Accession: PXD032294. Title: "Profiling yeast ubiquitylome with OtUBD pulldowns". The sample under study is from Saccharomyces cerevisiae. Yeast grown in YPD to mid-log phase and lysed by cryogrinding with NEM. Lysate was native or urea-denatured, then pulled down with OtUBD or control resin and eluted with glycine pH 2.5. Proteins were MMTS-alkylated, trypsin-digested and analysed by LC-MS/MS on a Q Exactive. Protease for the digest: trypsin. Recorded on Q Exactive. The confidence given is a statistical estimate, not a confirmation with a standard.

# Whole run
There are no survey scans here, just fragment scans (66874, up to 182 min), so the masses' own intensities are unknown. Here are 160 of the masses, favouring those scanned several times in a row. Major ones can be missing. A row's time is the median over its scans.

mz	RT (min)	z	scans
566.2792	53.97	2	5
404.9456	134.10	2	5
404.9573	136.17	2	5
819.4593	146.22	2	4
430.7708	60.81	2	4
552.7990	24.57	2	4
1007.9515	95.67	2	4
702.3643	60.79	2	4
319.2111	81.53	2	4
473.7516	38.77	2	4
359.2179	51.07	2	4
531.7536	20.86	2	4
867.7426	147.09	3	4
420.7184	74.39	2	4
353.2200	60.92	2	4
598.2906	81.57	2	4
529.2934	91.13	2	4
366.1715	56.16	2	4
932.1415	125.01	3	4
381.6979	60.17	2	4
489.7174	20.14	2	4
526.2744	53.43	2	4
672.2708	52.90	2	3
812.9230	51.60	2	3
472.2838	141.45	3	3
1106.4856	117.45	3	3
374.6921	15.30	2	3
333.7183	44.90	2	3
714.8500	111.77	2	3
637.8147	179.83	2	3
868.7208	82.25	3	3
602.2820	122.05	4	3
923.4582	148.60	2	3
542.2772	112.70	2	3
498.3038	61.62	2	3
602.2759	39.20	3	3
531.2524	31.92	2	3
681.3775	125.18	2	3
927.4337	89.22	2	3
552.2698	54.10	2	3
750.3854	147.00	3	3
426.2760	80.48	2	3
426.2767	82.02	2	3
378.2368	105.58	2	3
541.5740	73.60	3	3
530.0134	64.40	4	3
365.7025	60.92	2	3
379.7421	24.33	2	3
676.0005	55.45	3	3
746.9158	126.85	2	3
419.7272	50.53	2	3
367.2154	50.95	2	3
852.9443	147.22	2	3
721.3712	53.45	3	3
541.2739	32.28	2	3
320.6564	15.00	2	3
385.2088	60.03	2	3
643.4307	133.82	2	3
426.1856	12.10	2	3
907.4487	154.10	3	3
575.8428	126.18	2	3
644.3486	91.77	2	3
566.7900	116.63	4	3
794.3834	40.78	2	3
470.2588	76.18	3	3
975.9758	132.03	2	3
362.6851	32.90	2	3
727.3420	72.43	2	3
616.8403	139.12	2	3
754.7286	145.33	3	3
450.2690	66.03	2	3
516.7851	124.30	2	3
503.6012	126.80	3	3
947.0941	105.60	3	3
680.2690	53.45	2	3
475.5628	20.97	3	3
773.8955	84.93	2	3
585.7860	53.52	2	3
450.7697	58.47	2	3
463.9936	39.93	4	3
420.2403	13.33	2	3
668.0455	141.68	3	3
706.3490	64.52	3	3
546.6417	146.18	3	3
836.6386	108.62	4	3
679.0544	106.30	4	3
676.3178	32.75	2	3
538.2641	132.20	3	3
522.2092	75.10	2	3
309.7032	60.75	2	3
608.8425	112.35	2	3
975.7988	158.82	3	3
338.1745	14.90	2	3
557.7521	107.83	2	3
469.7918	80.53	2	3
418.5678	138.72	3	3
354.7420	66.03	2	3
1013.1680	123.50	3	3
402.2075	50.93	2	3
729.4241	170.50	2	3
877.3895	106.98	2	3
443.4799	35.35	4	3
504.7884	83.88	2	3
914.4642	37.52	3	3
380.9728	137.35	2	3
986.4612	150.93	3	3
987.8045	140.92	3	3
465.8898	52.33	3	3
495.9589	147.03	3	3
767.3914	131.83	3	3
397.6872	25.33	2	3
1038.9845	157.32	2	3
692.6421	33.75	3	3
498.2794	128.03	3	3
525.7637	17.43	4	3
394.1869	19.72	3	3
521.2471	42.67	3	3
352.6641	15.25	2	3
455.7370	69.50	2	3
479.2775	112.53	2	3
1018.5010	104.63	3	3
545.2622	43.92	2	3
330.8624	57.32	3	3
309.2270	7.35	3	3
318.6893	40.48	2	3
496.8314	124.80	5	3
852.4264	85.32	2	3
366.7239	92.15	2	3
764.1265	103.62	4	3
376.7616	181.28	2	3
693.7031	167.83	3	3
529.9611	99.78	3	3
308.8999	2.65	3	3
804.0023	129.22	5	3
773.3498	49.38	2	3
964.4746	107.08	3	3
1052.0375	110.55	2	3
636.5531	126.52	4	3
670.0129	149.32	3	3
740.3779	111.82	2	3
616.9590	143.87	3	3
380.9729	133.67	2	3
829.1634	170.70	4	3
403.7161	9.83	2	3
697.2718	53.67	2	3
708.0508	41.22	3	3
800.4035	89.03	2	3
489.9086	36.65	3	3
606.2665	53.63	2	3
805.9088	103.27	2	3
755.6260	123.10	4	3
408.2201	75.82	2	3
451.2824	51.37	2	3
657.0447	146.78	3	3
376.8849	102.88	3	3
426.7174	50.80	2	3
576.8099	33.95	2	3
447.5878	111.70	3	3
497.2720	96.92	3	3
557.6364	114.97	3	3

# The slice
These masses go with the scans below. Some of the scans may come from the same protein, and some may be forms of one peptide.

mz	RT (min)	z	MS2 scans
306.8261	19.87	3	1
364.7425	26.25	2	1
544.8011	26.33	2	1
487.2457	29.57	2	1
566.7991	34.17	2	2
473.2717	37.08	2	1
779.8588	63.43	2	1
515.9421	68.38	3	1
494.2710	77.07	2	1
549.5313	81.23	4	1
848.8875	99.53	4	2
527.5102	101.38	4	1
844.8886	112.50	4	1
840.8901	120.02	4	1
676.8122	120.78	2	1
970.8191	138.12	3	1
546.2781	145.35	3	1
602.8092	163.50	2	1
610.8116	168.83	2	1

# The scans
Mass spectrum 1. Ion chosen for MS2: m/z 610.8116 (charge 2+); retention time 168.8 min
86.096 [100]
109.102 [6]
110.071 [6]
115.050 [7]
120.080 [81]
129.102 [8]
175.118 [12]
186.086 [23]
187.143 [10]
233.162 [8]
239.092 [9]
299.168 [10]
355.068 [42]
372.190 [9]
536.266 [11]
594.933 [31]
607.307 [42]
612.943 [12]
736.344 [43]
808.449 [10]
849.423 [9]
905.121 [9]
Proposed peptide: (pyro)-QIFLEAC(mmts)IVR
Confidence: 99%
Competing matches: none
Source protein: Cell division control protein 53 (CDC53, Q12018)
Explained peaks: 86.096 [imm(L/I)], 120.080 [imm(F)], 175.118 [y1], 372.190 [b3], 536.266 [y4], 607.307 [y5], 736.344 [y6], 849.423 [y7]

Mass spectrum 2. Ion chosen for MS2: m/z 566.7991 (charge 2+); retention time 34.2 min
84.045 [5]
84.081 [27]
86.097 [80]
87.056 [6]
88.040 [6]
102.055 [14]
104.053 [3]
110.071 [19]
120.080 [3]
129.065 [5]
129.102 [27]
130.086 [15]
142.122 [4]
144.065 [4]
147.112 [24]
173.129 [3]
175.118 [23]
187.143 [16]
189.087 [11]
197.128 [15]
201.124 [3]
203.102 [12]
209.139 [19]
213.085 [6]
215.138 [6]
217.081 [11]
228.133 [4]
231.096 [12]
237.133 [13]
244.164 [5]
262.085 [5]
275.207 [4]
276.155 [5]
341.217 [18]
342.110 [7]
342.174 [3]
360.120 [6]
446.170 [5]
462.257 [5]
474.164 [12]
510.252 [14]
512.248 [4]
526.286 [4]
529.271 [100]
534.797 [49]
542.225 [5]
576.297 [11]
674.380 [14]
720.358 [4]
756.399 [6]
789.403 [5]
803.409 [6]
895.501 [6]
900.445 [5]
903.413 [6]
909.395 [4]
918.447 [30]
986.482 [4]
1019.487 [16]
Proposed peptide: LTEDERIEK
Confidence: 90%
Competing matches: none
Source protein: Cell division control protein 53 (CDC53, Q12018)
Explained peaks: 84.045 [imm(E-18)], 84.081 [imm(K-17)], 86.097 [imm(L/I)], 88.040 [imm(D)], 102.055 [imm(E)], 129.102 [y1-18], 130.086 [y1-17], 147.112 [y1], 187.143 [a2], 197.128 [b2-18], 215.138 [b2], 276.155 [y2], 510.252 [y8^2+], 674.380 [y5], 789.403 [y6], 900.445 [y7-18], 918.447 [y7], 986.482 [b8], 1019.487 [y8]

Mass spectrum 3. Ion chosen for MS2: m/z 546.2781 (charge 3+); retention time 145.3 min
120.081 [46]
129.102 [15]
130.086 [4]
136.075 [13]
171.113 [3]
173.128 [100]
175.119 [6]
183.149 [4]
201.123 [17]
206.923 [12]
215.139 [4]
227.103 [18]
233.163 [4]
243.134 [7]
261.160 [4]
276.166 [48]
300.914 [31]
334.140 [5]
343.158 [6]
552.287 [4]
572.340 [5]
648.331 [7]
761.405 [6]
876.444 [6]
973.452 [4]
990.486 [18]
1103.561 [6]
Proposed peptide: SIEGFLNDLEKDTR
Confidence: 99%
Competing matches: none
Source protein: Uncharacterized protein YOR020W-A (YOR020W-A, Q3E824)
Explained peaks: 120.081 [imm(F)], 173.128 [a2], 175.119 [y1], 201.123 [b2], 215.139 [int(IE-28)], 233.163 [int(FL-28)], 243.134 [int(IE)], 261.160 [int(FL)], 276.166 [y2], 334.140 [int(EGF)], 343.158 [int(LND)], 552.287 [y9^2+], 648.331 [y5], 761.405 [y6], 876.444 [y7], 973.452 [y8-17], 990.486 [y8], 1103.561 [y9]

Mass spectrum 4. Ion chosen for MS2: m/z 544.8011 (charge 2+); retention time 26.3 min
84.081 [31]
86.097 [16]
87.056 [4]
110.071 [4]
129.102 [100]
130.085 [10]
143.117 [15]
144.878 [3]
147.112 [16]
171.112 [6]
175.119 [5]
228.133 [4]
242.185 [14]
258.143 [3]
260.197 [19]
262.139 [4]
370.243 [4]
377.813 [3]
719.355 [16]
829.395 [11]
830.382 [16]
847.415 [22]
Proposed peptide: LKQTENDLK
Confidence: 99%
Competing matches: none
Source protein: 26S proteasome regulatory subunit 7 homolog (RPT1, P33299)
Explained peaks: 84.081 [imm(K-17)], 86.097 [imm(L/I)], 87.056 [imm(N)], 129.102 [y1-18], 130.085 [y1-17], 147.112 [y1], 242.185 [b2], 260.197 [y2], 370.243 [b3], 719.355 [y6], 829.395 [b7], 830.382 [y7-17], 847.415 [y7]

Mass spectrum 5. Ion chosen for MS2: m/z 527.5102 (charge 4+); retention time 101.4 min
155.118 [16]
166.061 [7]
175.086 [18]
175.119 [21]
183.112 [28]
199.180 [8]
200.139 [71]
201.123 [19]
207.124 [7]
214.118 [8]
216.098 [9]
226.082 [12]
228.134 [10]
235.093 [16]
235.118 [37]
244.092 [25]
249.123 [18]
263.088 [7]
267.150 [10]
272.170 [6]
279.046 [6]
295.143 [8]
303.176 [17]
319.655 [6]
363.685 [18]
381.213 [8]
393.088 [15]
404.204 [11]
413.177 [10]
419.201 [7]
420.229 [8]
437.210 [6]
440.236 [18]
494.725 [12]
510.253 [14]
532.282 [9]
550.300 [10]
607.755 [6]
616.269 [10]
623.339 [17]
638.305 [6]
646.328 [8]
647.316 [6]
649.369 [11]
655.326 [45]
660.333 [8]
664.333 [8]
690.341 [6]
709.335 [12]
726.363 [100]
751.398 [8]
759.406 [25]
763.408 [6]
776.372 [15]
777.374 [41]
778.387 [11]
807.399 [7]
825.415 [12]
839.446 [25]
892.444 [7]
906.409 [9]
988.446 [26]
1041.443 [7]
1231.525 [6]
Proposed peptide: NLPHTTLVNEC(mmts)IAQSHQR
Confidence: 99%
Competing matches: none
Source protein: Cell division control protein 53 (CDC53, Q12018)
Explained peaks: 175.119 [y1], 200.139 [a2], 207.124 [int(PH-28)], 214.118 [int(VN)], 216.098 [int(QS)], 226.082 [int(NE-18)], 228.134 [b2], 235.093 [int(C(mmts)I-28)], 235.118 [int(PH)], 244.092 [int(NE)], 263.088 [int(C(mmts)I)], 279.046 [int(EC(mmts))], 303.176 [y2], 319.655 [y5-17^2+], 363.685 [y6^2+], 393.088 [int(NEC(mmts))], 420.229 [y7^2+], 437.210 [int(PHTT)], 440.236 [y3], 494.725 [y8^2+], 550.300 [int(PHTTL)], 607.755 [y10-17^2+], 616.269 [y10^2+], 638.305 [y5-17], 646.328 [b6-18], 647.316 [b6-17], 649.369 [int(PHTTLV)], 655.326 [y5], 664.333 [b6], 709.335 [y6-17], 726.363 [y6], 759.406 [b7-18], 839.446 [y7], 988.446 [y8], 1231.525 [y10]

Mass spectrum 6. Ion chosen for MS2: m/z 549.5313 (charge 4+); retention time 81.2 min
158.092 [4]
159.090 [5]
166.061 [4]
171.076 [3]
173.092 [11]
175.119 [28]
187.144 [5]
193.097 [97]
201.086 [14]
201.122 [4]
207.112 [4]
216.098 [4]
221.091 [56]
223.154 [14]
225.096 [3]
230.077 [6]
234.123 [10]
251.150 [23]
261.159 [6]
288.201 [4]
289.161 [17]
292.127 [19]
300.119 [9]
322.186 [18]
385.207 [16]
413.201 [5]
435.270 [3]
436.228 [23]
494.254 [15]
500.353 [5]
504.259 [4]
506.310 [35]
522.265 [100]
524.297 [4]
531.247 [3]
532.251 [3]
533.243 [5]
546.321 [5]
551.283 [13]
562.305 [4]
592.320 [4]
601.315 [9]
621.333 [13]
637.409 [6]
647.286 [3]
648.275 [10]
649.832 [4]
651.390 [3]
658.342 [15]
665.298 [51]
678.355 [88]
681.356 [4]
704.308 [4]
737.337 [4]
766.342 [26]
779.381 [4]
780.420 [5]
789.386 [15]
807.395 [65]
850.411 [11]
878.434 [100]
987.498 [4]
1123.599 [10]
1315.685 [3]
Proposed peptide: no peptide assigned

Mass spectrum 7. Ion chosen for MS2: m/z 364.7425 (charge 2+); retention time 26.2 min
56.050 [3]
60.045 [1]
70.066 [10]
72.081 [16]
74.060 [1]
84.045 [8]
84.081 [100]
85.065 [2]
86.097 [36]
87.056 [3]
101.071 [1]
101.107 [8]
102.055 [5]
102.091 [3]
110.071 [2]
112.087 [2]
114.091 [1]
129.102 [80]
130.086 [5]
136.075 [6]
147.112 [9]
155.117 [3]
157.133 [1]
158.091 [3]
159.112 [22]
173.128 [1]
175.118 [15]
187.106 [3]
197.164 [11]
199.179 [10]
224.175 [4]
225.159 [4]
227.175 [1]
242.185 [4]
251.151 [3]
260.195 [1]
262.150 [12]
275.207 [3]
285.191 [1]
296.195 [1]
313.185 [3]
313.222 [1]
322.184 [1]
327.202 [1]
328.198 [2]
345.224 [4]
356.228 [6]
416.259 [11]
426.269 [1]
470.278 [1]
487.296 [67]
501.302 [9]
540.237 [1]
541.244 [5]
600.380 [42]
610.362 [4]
Proposed peptide: KLAAAVR
Confidence: 99%
Competing matches: none
Source protein: Phospho-2-dehydro-3-deoxyheptonate aldolase, tyrosine-inhibited (ARO4, P32449)
Explained peaks: 72.081 [imm(V)], 84.081 [imm(K-17)], 86.097 [imm(L/I)], 101.107 [a1], 112.087 [imm(R-17)], 158.091 [y1-17], 175.118 [y1], 224.175 [b2-18], 225.159 [b2-17], 242.185 [b2], 296.195 [b3-17], 313.185 [int(AAAV)], 313.222 [b3], 327.202 [int(LAAA)], 328.198 [y3-17], 345.224 [y3], 356.228 [parent-17^2+], 416.259 [y4], 487.296 [y5], 600.380 [y6]

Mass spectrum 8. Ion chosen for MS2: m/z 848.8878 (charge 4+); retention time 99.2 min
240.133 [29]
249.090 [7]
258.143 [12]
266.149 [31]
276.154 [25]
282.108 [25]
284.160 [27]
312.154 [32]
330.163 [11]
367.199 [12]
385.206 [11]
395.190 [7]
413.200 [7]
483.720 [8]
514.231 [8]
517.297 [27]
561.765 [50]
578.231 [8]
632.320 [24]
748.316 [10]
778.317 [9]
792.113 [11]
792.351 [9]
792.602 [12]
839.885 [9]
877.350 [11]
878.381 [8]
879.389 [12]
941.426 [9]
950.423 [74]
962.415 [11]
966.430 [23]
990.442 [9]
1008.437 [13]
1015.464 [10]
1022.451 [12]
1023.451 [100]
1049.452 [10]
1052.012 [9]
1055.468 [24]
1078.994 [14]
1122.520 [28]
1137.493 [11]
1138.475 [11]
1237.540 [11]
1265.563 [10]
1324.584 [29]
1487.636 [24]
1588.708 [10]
Proposed peptide: IDPSVTM(ox)M(ox)TVEEKPDVTYSDVGGC(mmts)KDQIEK
Confidence: 99%
Competing matches: none
Source protein: 26S proteasome regulatory subunit 7 homolog (RPT1, P33299)
Explained peaks: 249.090 [int(TM(ox))], 258.143 [y2-18], 266.149 [int(PSV-18)], 276.154 [y2], 284.160 [int(PSV)], 312.154 [int(PDV)], 330.163 [int(TVE)], 385.206 [a4], 395.190 [b4-18], 413.200 [b4], 483.720 [y8^2+], 517.297 [y4], 561.765 [y10^2+], 632.320 [y5], 878.381 [y23^3+], 941.426 [y17-18^2+], 950.423 [y17^2+], 966.430 [y8], 1008.437 [b9], 1023.451 [y9], 1055.468 [y28^3+], 1078.994 [y19^2+], 1122.520 [y10], 1237.540 [y11], 1324.584 [y12], 1487.636 [y13], 1588.708 [y14]

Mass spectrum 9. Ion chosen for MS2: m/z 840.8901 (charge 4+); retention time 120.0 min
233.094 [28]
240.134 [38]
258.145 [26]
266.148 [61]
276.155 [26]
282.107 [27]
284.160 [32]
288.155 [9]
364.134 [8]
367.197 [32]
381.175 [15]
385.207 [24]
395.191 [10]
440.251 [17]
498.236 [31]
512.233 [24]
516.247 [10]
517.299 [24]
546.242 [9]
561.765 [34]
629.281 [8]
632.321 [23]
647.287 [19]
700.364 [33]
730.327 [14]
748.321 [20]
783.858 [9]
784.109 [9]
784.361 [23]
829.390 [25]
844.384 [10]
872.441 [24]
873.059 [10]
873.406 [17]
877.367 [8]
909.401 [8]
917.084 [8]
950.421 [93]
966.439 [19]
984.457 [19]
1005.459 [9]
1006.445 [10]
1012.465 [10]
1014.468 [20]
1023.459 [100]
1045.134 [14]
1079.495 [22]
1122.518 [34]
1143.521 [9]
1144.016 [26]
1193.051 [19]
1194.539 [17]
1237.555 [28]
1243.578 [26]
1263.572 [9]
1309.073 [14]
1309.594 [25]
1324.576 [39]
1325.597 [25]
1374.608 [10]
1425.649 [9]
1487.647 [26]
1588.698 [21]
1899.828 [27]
Relative to scan 8, the neutral mass is about 31.99 Da lighter. Recurring here: scan 8's y9, y10, y10^2+, y11, y12, y13, y14 and y17^2+.
Proposed peptide: IDPSVTMMTVEEKPDVTYSDVGGC(mmts)KDQIEK
Confidence: 99%
Competing matches: none
Source protein: 26S proteasome regulatory subunit 7 homolog (RPT1, P33299)
Explained peaks: 233.094 [int(TM)], 258.145 [y2-18], 266.148 [int(PSV-18)], 276.155 [y2], 284.160 [int(PSV)], 288.155 [int(SVT)], 364.134 [int(TMM)], 385.207 [int(PSVT)], 395.191 [b4-18], 440.251 [int(KPDV)], 512.233 [y9^2+], 516.247 [int(PSVTM)], 517.299 [y4], 561.765 [y10^2+], 632.321 [y5], 647.287 [int(PSVTMM)], 783.858 [y28^4+], 784.109 [y28^4+ M+1], 784.361 [y28^4+ M+2], 829.390 [y22^3+], 844.384 [y15^2+], 873.059 [y23^3+], 909.401 [y7], 950.421 [y17^2+], 966.439 [y8], 1005.459 [y9-18], 1006.445 [y9-17], 1012.465 [y27^3+], 1014.468 [y18^2+], 1023.459 [y9], 1122.518 [y10], 1143.521 [y20^2+], 1193.051 [y21^2+], 1237.555 [y11], 1243.578 [y22^2+], 1309.073 [y23^2+], 1324.576 [y12], 1374.608 [y24^2+], 1487.647 [y13], 1588.698 [y14], 1899.828 [y17]

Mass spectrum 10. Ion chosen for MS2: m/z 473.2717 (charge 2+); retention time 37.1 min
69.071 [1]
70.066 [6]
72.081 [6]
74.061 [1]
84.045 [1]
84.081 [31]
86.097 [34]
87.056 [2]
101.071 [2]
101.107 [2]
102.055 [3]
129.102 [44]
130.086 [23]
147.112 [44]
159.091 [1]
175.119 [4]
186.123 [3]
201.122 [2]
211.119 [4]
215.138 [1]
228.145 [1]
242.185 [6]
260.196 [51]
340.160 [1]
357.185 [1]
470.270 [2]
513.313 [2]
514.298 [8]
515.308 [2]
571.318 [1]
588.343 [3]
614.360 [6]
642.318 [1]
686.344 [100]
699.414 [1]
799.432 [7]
Proposed peptide: AREITDIK
Confidence: 99%
Competing matches: none
Source protein: Large ribosomal subunit protein eL38 (RPL38, P49167)
Explained peaks: 74.061 [imm(T)], 84.045 [imm(E-18)], 84.081 [imm(K-17)], 86.097 [imm(L/I)], 101.107 [imm(K)], 102.055 [imm(E)], 129.102 [y1-18], 130.086 [y1-17], 147.112 [y1], 211.119 [b2-17], 215.138 [int(IT)], 228.145 [b2], 242.185 [y2-18], 260.196 [y2], 340.160 [b3-17], 357.185 [b3], 470.270 [b4], 571.318 [b5], 686.344 [b6], 799.432 [b7]

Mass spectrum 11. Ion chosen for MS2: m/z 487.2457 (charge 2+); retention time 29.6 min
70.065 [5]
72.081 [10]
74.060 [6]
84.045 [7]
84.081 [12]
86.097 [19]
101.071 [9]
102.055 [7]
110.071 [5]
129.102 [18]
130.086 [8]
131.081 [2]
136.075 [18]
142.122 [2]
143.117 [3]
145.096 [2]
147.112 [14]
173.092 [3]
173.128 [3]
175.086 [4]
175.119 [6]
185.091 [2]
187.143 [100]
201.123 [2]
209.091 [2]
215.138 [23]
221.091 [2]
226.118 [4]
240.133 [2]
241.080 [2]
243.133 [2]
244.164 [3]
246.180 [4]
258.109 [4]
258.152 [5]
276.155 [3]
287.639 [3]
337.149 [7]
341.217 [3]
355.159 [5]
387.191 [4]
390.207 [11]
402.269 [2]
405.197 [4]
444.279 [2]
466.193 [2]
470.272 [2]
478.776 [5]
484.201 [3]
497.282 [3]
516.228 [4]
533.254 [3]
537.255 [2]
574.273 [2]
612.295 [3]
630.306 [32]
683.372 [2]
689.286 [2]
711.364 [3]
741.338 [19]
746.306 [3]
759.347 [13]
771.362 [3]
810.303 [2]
Proposed peptide: TIEPQEEK
Confidence: 99%
Competing matches: none
Source protein: Binder of USO1 and GRH1 protein 1 (BUG1, Q12191)
Explained peaks: 70.065 [imm(P)], 74.060 [a1], 84.045 [imm(E-18)], 84.081 [imm(K-17)], 86.097 [imm(L/I)], 101.071 [imm(Q)], 102.055 [imm(E)], 129.102 [y1-18], 130.086 [y1-17], 147.112 [y1], 187.143 [a2], 215.138 [b2], 226.118 [int(PQ)], 243.133 [int(IE)], 258.109 [int(QE)], 276.155 [y2], 337.149 [int(EPQ-18)], 355.159 [int(EPQ)], 405.197 [y3], 484.201 [int(EPQE)], 516.228 [y4-17], 533.254 [y4], 612.295 [y5-18], 630.306 [y5], 741.338 [y6-18], 759.347 [y6]

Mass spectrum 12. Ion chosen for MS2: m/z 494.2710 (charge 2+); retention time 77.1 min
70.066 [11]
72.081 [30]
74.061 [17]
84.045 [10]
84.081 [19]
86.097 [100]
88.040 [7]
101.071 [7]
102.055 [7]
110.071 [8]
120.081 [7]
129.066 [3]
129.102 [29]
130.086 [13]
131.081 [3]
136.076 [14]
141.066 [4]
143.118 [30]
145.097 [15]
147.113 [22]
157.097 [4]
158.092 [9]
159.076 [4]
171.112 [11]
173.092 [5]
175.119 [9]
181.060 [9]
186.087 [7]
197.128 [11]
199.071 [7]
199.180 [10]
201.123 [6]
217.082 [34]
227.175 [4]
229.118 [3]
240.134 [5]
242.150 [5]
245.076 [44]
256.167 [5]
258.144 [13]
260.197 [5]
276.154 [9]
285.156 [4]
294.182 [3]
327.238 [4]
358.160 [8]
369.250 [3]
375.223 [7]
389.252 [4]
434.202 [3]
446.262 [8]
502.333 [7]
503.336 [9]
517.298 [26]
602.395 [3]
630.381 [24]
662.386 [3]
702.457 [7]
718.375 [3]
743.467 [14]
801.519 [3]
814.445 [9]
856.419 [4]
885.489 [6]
Proposed peptide: DELIAAVEK
Confidence: 99%
Competing matches: none
Source protein: Binder of USO1 and GRH1 protein 1 (BUG1, Q12191)
Explained peaks: 72.081 [imm(V)], 84.045 [imm(E-18)], 84.081 [imm(K-17)], 86.097 [imm(L/I)], 88.040 [a1], 102.055 [imm(E)], 129.102 [y1-18], 130.086 [y1-17], 143.118 [int(AV-28)], 147.113 [y1], 171.112 [int(AV)], 199.180 [int(LI-28)], 201.123 [int(VE-28)], 217.082 [a2], 227.175 [int(LI)], 229.118 [int(VE)], 242.150 [int(AAV)], 245.076 [b2], 256.167 [int(IAA)], 258.144 [y2-18], 276.154 [y2], 358.160 [b3], 369.250 [int(LIAA)], 375.223 [y3], 446.262 [y4], 517.298 [y5], 630.381 [y6], 743.467 [y7]

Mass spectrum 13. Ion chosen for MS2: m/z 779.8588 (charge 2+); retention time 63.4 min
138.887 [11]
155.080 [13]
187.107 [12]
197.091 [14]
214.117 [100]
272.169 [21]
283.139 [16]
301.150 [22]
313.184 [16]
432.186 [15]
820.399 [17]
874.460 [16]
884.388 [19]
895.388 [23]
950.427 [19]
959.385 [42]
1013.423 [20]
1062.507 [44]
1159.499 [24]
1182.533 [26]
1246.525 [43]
Proposed peptide: VNVSSISENM(ox)YGSR
Confidence: 90%
Competing matches: none
Source protein: Protein AIR2 (AIR2, Q12476)
Explained peaks: 187.107 [int(VS)], 197.091 [b2-17], 214.117 [b2], 283.139 [int(NVS-18)], 301.150 [int(NVS)], 313.184 [b3], 895.388 [y8-64], 959.385 [y8], 1159.499 [y10], 1182.533 [y11-64], 1246.525 [y11]

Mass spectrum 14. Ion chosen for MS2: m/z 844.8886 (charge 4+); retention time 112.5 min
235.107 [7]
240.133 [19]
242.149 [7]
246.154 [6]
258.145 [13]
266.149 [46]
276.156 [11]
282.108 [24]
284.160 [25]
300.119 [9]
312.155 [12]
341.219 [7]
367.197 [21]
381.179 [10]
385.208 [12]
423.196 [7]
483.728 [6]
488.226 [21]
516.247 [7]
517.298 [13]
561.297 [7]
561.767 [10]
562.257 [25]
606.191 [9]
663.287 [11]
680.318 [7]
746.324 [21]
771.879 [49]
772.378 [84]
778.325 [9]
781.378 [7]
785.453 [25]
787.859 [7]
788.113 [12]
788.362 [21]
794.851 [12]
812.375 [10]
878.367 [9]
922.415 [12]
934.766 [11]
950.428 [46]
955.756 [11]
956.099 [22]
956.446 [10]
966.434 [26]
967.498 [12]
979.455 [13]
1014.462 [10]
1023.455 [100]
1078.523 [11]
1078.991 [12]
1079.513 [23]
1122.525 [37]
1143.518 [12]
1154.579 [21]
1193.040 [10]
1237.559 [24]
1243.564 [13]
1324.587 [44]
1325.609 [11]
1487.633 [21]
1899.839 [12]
Against scan 8, the neutral mass is about 16.00 Da lighter. Shared peaks include scan 8's y9, y10, y10^2+, y11, y12, y13, y17^2+ and y19^2+.
Proposed peptide: IDPSVTM(ox)MTVEEKPDVTYSDVGGC(mmts)KDQIEK
Confidence: 50%
Competing matches: IDPSVTMM(ox)TVEEKPDVTYSDVGGC(mmts)KDQIEK, 45%
Too few site-determining ions to place the modification firmly.
Source protein: 26S proteasome regulatory subunit 7 homolog (RPT1, P33299)
Explained peaks, assuming the first: 258.145 [y2-18], 266.149 [int(PSV-18)], 276.156 [y2], 282.108 [int(DPS-18)], 284.160 [int(PSV)], 300.119 [int(DPS)], 312.155 [int(PDV)], 385.208 [int(PSVT)], 483.728 [y8^2+], 517.298 [y4], 561.767 [y10^2+], 663.287 [int(PSVTM(ox)M)], 787.859 [y28^4+], 788.113 [y28^4+ M+1], 788.362 [y28^4+ M+2], 794.851 [y14^2+], 950.428 [y17^2+], 955.756 [y25^3+], 956.099 [y25^3+ M+1], 966.434 [y8], 1014.462 [y18^2+], 1023.455 [y9], 1078.991 [y19^2+], 1122.525 [y10], 1143.518 [y20^2+], 1193.040 [y21^2+], 1237.559 [y11], 1243.564 [y22^2+], 1324.587 [y12], 1487.633 [y13], 1899.839 [y17]

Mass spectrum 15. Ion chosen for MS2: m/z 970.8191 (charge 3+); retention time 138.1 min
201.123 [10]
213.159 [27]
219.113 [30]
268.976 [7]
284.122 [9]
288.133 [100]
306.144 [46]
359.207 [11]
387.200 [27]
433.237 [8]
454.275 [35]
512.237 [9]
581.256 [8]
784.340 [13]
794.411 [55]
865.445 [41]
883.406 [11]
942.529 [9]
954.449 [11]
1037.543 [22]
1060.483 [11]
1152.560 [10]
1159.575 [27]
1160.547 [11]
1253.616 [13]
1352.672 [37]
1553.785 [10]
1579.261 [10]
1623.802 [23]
Proposed peptide: AFSVPADDLSGQVASLSLDTAAPQDHGLK
Confidence: 90%
Competing matches: none
Source protein: Ubiquitin carboxyl-terminal hydrolase 7 (UBP7, P40453)
Explained peaks: 201.123 [int(LS)], 219.113 [b2], 284.122 [int(PAD)], 288.133 [b3-18], 306.144 [b3], 387.200 [b4-18], 454.275 [y4], 794.411 [y7], 865.445 [y8], 1037.543 [y10], 1060.483 [b11], 1152.560 [y11], 1253.616 [y25^2+], 1352.672 [y13], 1623.802 [y16]

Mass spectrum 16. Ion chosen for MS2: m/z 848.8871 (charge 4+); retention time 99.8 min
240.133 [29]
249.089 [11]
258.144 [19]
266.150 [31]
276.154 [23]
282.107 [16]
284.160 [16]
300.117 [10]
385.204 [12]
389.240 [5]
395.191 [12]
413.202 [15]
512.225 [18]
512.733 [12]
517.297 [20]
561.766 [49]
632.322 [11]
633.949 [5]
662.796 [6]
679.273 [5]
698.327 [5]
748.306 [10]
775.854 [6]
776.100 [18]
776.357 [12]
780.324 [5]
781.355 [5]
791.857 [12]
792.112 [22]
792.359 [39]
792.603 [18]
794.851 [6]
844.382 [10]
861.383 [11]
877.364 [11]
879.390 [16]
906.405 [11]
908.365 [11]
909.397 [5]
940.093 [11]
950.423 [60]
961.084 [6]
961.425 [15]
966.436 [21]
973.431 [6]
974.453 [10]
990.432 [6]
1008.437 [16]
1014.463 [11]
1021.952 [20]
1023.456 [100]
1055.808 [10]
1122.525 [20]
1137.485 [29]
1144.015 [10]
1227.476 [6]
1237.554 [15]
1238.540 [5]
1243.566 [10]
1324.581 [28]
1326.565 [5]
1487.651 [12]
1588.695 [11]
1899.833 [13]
Same precursor as scan 8. The peaks in common include that scan's y9, y10, y10^2+, y11, y12, y13, y14 and y17^2+.
Proposed peptide: IDPSVTM(ox)M(ox)TVEEKPDVTYSDVGGC(mmts)KDQIEK
Confidence: 99%
Competing matches: none
Source protein: 26S proteasome regulatory subunit 7 homolog (RPT1, P33299)
Explained peaks: 249.089 [int(TM(ox))], 258.144 [y2-18], 266.150 [int(PSV-18)], 276.154 [y2], 282.107 [int(DPS-18)], 284.160 [int(PSV)], 300.117 [int(DPS)], 385.204 [a4], 389.240 [y3], 395.191 [b4-18], 413.202 [b4], 512.225 [y9^2+], 517.297 [y4], 561.766 [y10^2+], 632.322 [y5], 633.949 [y17^3+], 662.796 [y12^2+], 679.273 [int(PSVTM(ox)M(ox))], 791.857 [y28^4+], 792.112 [y28^4+ M+1], 792.359 [y28^4+ M+2], 792.603 [y28^4+ M+3], 794.851 [y14^2+], 844.382 [y15^2+], 950.423 [y17^2+], 961.084 [y25^3+], 961.425 [y25^3+ M+1], 966.436 [y8], 990.432 [b9-18], 1008.437 [b9], 1014.463 [y18^2+], 1023.456 [y9], 1122.525 [y10], 1237.554 [y11], 1243.566 [y22^2+], 1324.581 [y12], 1487.651 [y13], 1588.695 [y14], 1899.833 [y17]

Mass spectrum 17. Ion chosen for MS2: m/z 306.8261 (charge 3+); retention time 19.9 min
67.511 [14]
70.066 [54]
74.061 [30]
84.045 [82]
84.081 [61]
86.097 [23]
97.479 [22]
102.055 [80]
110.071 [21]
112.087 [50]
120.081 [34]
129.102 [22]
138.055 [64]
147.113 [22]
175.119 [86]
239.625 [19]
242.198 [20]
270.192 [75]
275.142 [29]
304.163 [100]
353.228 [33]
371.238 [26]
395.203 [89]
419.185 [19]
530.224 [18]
Proposed peptide: RLTEDER
Confidence: 85%
Competing matches: none
Source protein: Cell division control protein 53 (CDC53, Q12018)
Explained peaks: 74.061 [imm(T)], 84.045 [imm(E-18)], 86.097 [imm(L/I)], 102.055 [imm(E)], 112.087 [imm(R-17)], 175.119 [y1], 242.198 [a2], 270.192 [b2], 304.163 [y2], 353.228 [b3-18], 371.238 [b3], 419.185 [y3], 530.224 [y4-18]

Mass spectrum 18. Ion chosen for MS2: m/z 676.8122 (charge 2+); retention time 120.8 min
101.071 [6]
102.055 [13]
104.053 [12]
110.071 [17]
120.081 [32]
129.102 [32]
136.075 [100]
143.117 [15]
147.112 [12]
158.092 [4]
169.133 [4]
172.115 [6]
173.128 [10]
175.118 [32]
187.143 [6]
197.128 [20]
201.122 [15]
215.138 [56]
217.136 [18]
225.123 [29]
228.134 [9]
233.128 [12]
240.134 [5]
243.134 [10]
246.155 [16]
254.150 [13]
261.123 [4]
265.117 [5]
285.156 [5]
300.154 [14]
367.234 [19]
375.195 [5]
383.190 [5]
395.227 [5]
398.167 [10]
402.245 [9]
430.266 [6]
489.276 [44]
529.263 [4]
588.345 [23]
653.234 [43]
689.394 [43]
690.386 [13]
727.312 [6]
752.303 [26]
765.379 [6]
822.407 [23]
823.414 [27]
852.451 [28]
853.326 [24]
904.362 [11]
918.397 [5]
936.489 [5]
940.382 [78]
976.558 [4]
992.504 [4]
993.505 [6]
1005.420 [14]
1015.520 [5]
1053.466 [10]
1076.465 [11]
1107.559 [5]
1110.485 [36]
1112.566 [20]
Proposed peptide: ELGLSTVC(mmts)EEAR
Confidence: 99%
Competing matches: none
Source protein: Lipoyl synthase, mitochondrial (LIP5, P32875)
Explained peaks: 102.055 [a1], 158.092 [y1-17], 175.118 [y1], 215.138 [a2], 225.123 [b2-18], 243.134 [b2], 246.155 [y2], 300.154 [b3], 375.195 [y3], 395.227 [b4-18], 653.234 [y5], 752.303 [y6], 940.382 [y8], 1053.466 [y9], 1110.485 [y10]
Likely also present: GDLSGVGDVDPYYTVSLNR, charge 3, m/z 676.33; its peaks: 402.245 [y3], 489.276 [y4], 529.263 [b6], 588.345 [y5], 689.394 [y6], 852.451 [y7], 1015.520 [y8], 1112.566 [y9]

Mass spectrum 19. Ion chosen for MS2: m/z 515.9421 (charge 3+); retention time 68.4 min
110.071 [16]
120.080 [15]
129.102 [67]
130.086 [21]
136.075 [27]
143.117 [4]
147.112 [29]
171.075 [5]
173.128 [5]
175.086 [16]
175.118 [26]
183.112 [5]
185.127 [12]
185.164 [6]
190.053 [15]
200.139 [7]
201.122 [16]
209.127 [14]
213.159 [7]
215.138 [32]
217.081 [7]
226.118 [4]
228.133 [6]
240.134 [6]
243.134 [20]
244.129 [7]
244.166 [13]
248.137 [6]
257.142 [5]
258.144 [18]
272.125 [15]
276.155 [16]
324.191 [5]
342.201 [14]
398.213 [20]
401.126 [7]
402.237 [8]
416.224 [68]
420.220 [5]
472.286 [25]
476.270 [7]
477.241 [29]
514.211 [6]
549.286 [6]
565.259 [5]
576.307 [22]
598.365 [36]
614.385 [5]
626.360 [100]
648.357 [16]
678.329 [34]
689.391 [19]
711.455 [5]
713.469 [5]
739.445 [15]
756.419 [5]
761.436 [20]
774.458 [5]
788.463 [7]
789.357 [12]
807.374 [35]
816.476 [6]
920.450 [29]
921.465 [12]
Proposed peptide: RATSPLLESDSIEK
Confidence: 99%
Competing matches: none
Source protein: Proteasome subunit alpha type-5 (PUP2, P32379)
Explained peaks: 129.102 [y1-18], 130.086 [y1-17], 147.112 [y1], 248.137 [b5-18^2+], 257.142 [b5^2+], 258.144 [y2-18], 276.155 [y2], 398.213 [b4-18], 416.224 [b4], 476.270 [y4], 598.365 [a6], 626.360 [b6], 678.329 [y6], 739.445 [b7], 789.357 [y7-18], 807.374 [y7], 920.450 [y8]
Likely also present: DGVLVEVSSK, charge 2, m/z 516.78; its peaks: 272.125 [b3], 549.286 [y5], 648.357 [y6], 761.436 [y7]

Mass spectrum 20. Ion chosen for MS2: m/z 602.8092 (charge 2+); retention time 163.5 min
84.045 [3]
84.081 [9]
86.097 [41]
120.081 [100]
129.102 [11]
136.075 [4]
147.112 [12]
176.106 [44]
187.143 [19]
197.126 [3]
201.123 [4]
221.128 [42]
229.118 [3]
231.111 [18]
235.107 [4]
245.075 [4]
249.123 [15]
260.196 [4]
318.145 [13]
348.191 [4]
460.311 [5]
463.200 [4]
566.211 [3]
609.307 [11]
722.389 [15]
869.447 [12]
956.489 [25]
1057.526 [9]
Proposed peptide: FTSFLC(mmts)SILK
Confidence: 99%
Competing matches: none
Source protein: ATP-dependent RNA helicase MSS116, mitochondrial (MSS116, P15424)
Explained peaks: 84.081 [imm(K-17)], 86.097 [imm(L/I)], 120.081 [imm(F)], 129.102 [y1-18], 147.112 [y1], 201.123 [int(SI)], 221.128 [a2], 231.111 [b2-18], 235.107 [int(SF)], 249.123 [b2], 260.196 [y2], 318.145 [b3-18], 348.191 [int(SFL)], 460.311 [y4], 463.200 [int(LC(mmts)SI)], 609.307 [y5], 722.389 [y6], 956.489 [y8], 1057.526 [y9]

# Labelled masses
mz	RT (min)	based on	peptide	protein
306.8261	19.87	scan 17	RLTEDER	CDC53
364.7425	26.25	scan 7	KLAAAVR	ARO4
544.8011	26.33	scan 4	LKQTENDLK	RPT1
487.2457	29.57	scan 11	TIEPQEEK	BUG1
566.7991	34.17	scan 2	LTEDERIEK	CDC53
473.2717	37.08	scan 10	AREITDIK	RPL38
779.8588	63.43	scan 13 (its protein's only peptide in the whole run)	VNVSSISENM(ox)YGSR	AIR2 (rests on one peptide)
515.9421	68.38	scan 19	RATSPLLESDSIEK	PUP2
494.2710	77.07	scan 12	DELIAAVEK	BUG1
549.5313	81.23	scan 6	no label	-
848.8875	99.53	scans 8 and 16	IDPSVTM(ox)M(ox)TVEEKPDVTYSDVGGC(mmts)KDQIEK	RPT1
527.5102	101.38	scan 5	NLPHTTLVNEC(mmts)IAQSHQR	CDC53
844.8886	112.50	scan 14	IDPSVTM(ox)MTVEEKPDVTYSDVGGC(mmts)KDQIEK (site uncertain)	RPT1
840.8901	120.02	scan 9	IDPSVTMMTVEEKPDVTYSDVGGC(mmts)KDQIEK	RPT1
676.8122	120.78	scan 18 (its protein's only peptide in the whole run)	ELGLSTVC(mmts)EEAR	LIP5 (rests on one peptide)
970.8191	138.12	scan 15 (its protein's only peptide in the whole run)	AFSVPADDLSGQVASLSLDTAAPQDHGLK	UBP7 (rests on one peptide)
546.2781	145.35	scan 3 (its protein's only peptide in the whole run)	SIEGFLNDLEKDTR	YOR020W-A (rests on one peptide)
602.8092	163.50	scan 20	FTSFLC(mmts)SILK	MSS116
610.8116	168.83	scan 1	(pyro)-QIFLEAC(mmts)IVR	CDC53

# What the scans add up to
- Scans 1, 2, 5 and 17: 4 peptides of Cell division control protein 53 (CDC53, Q12018). These scans cover residues 732-741, 748-757 and 764-781 of its 815 residues.
- Scans 4, 8, 9, 14 and 16: 2 peptides of 26S proteasome regulatory subunit 7 homolog (RPT1, P33299). These scans cover residues 49-57 and 191-220 of its 467 residues.
- Scans 11 and 12: 2 peptides of Binder of USO1 and GRH1 protein 1 (BUG1, Q12191). These scans cover residues 148-155 and 254-262 of its 341 residues.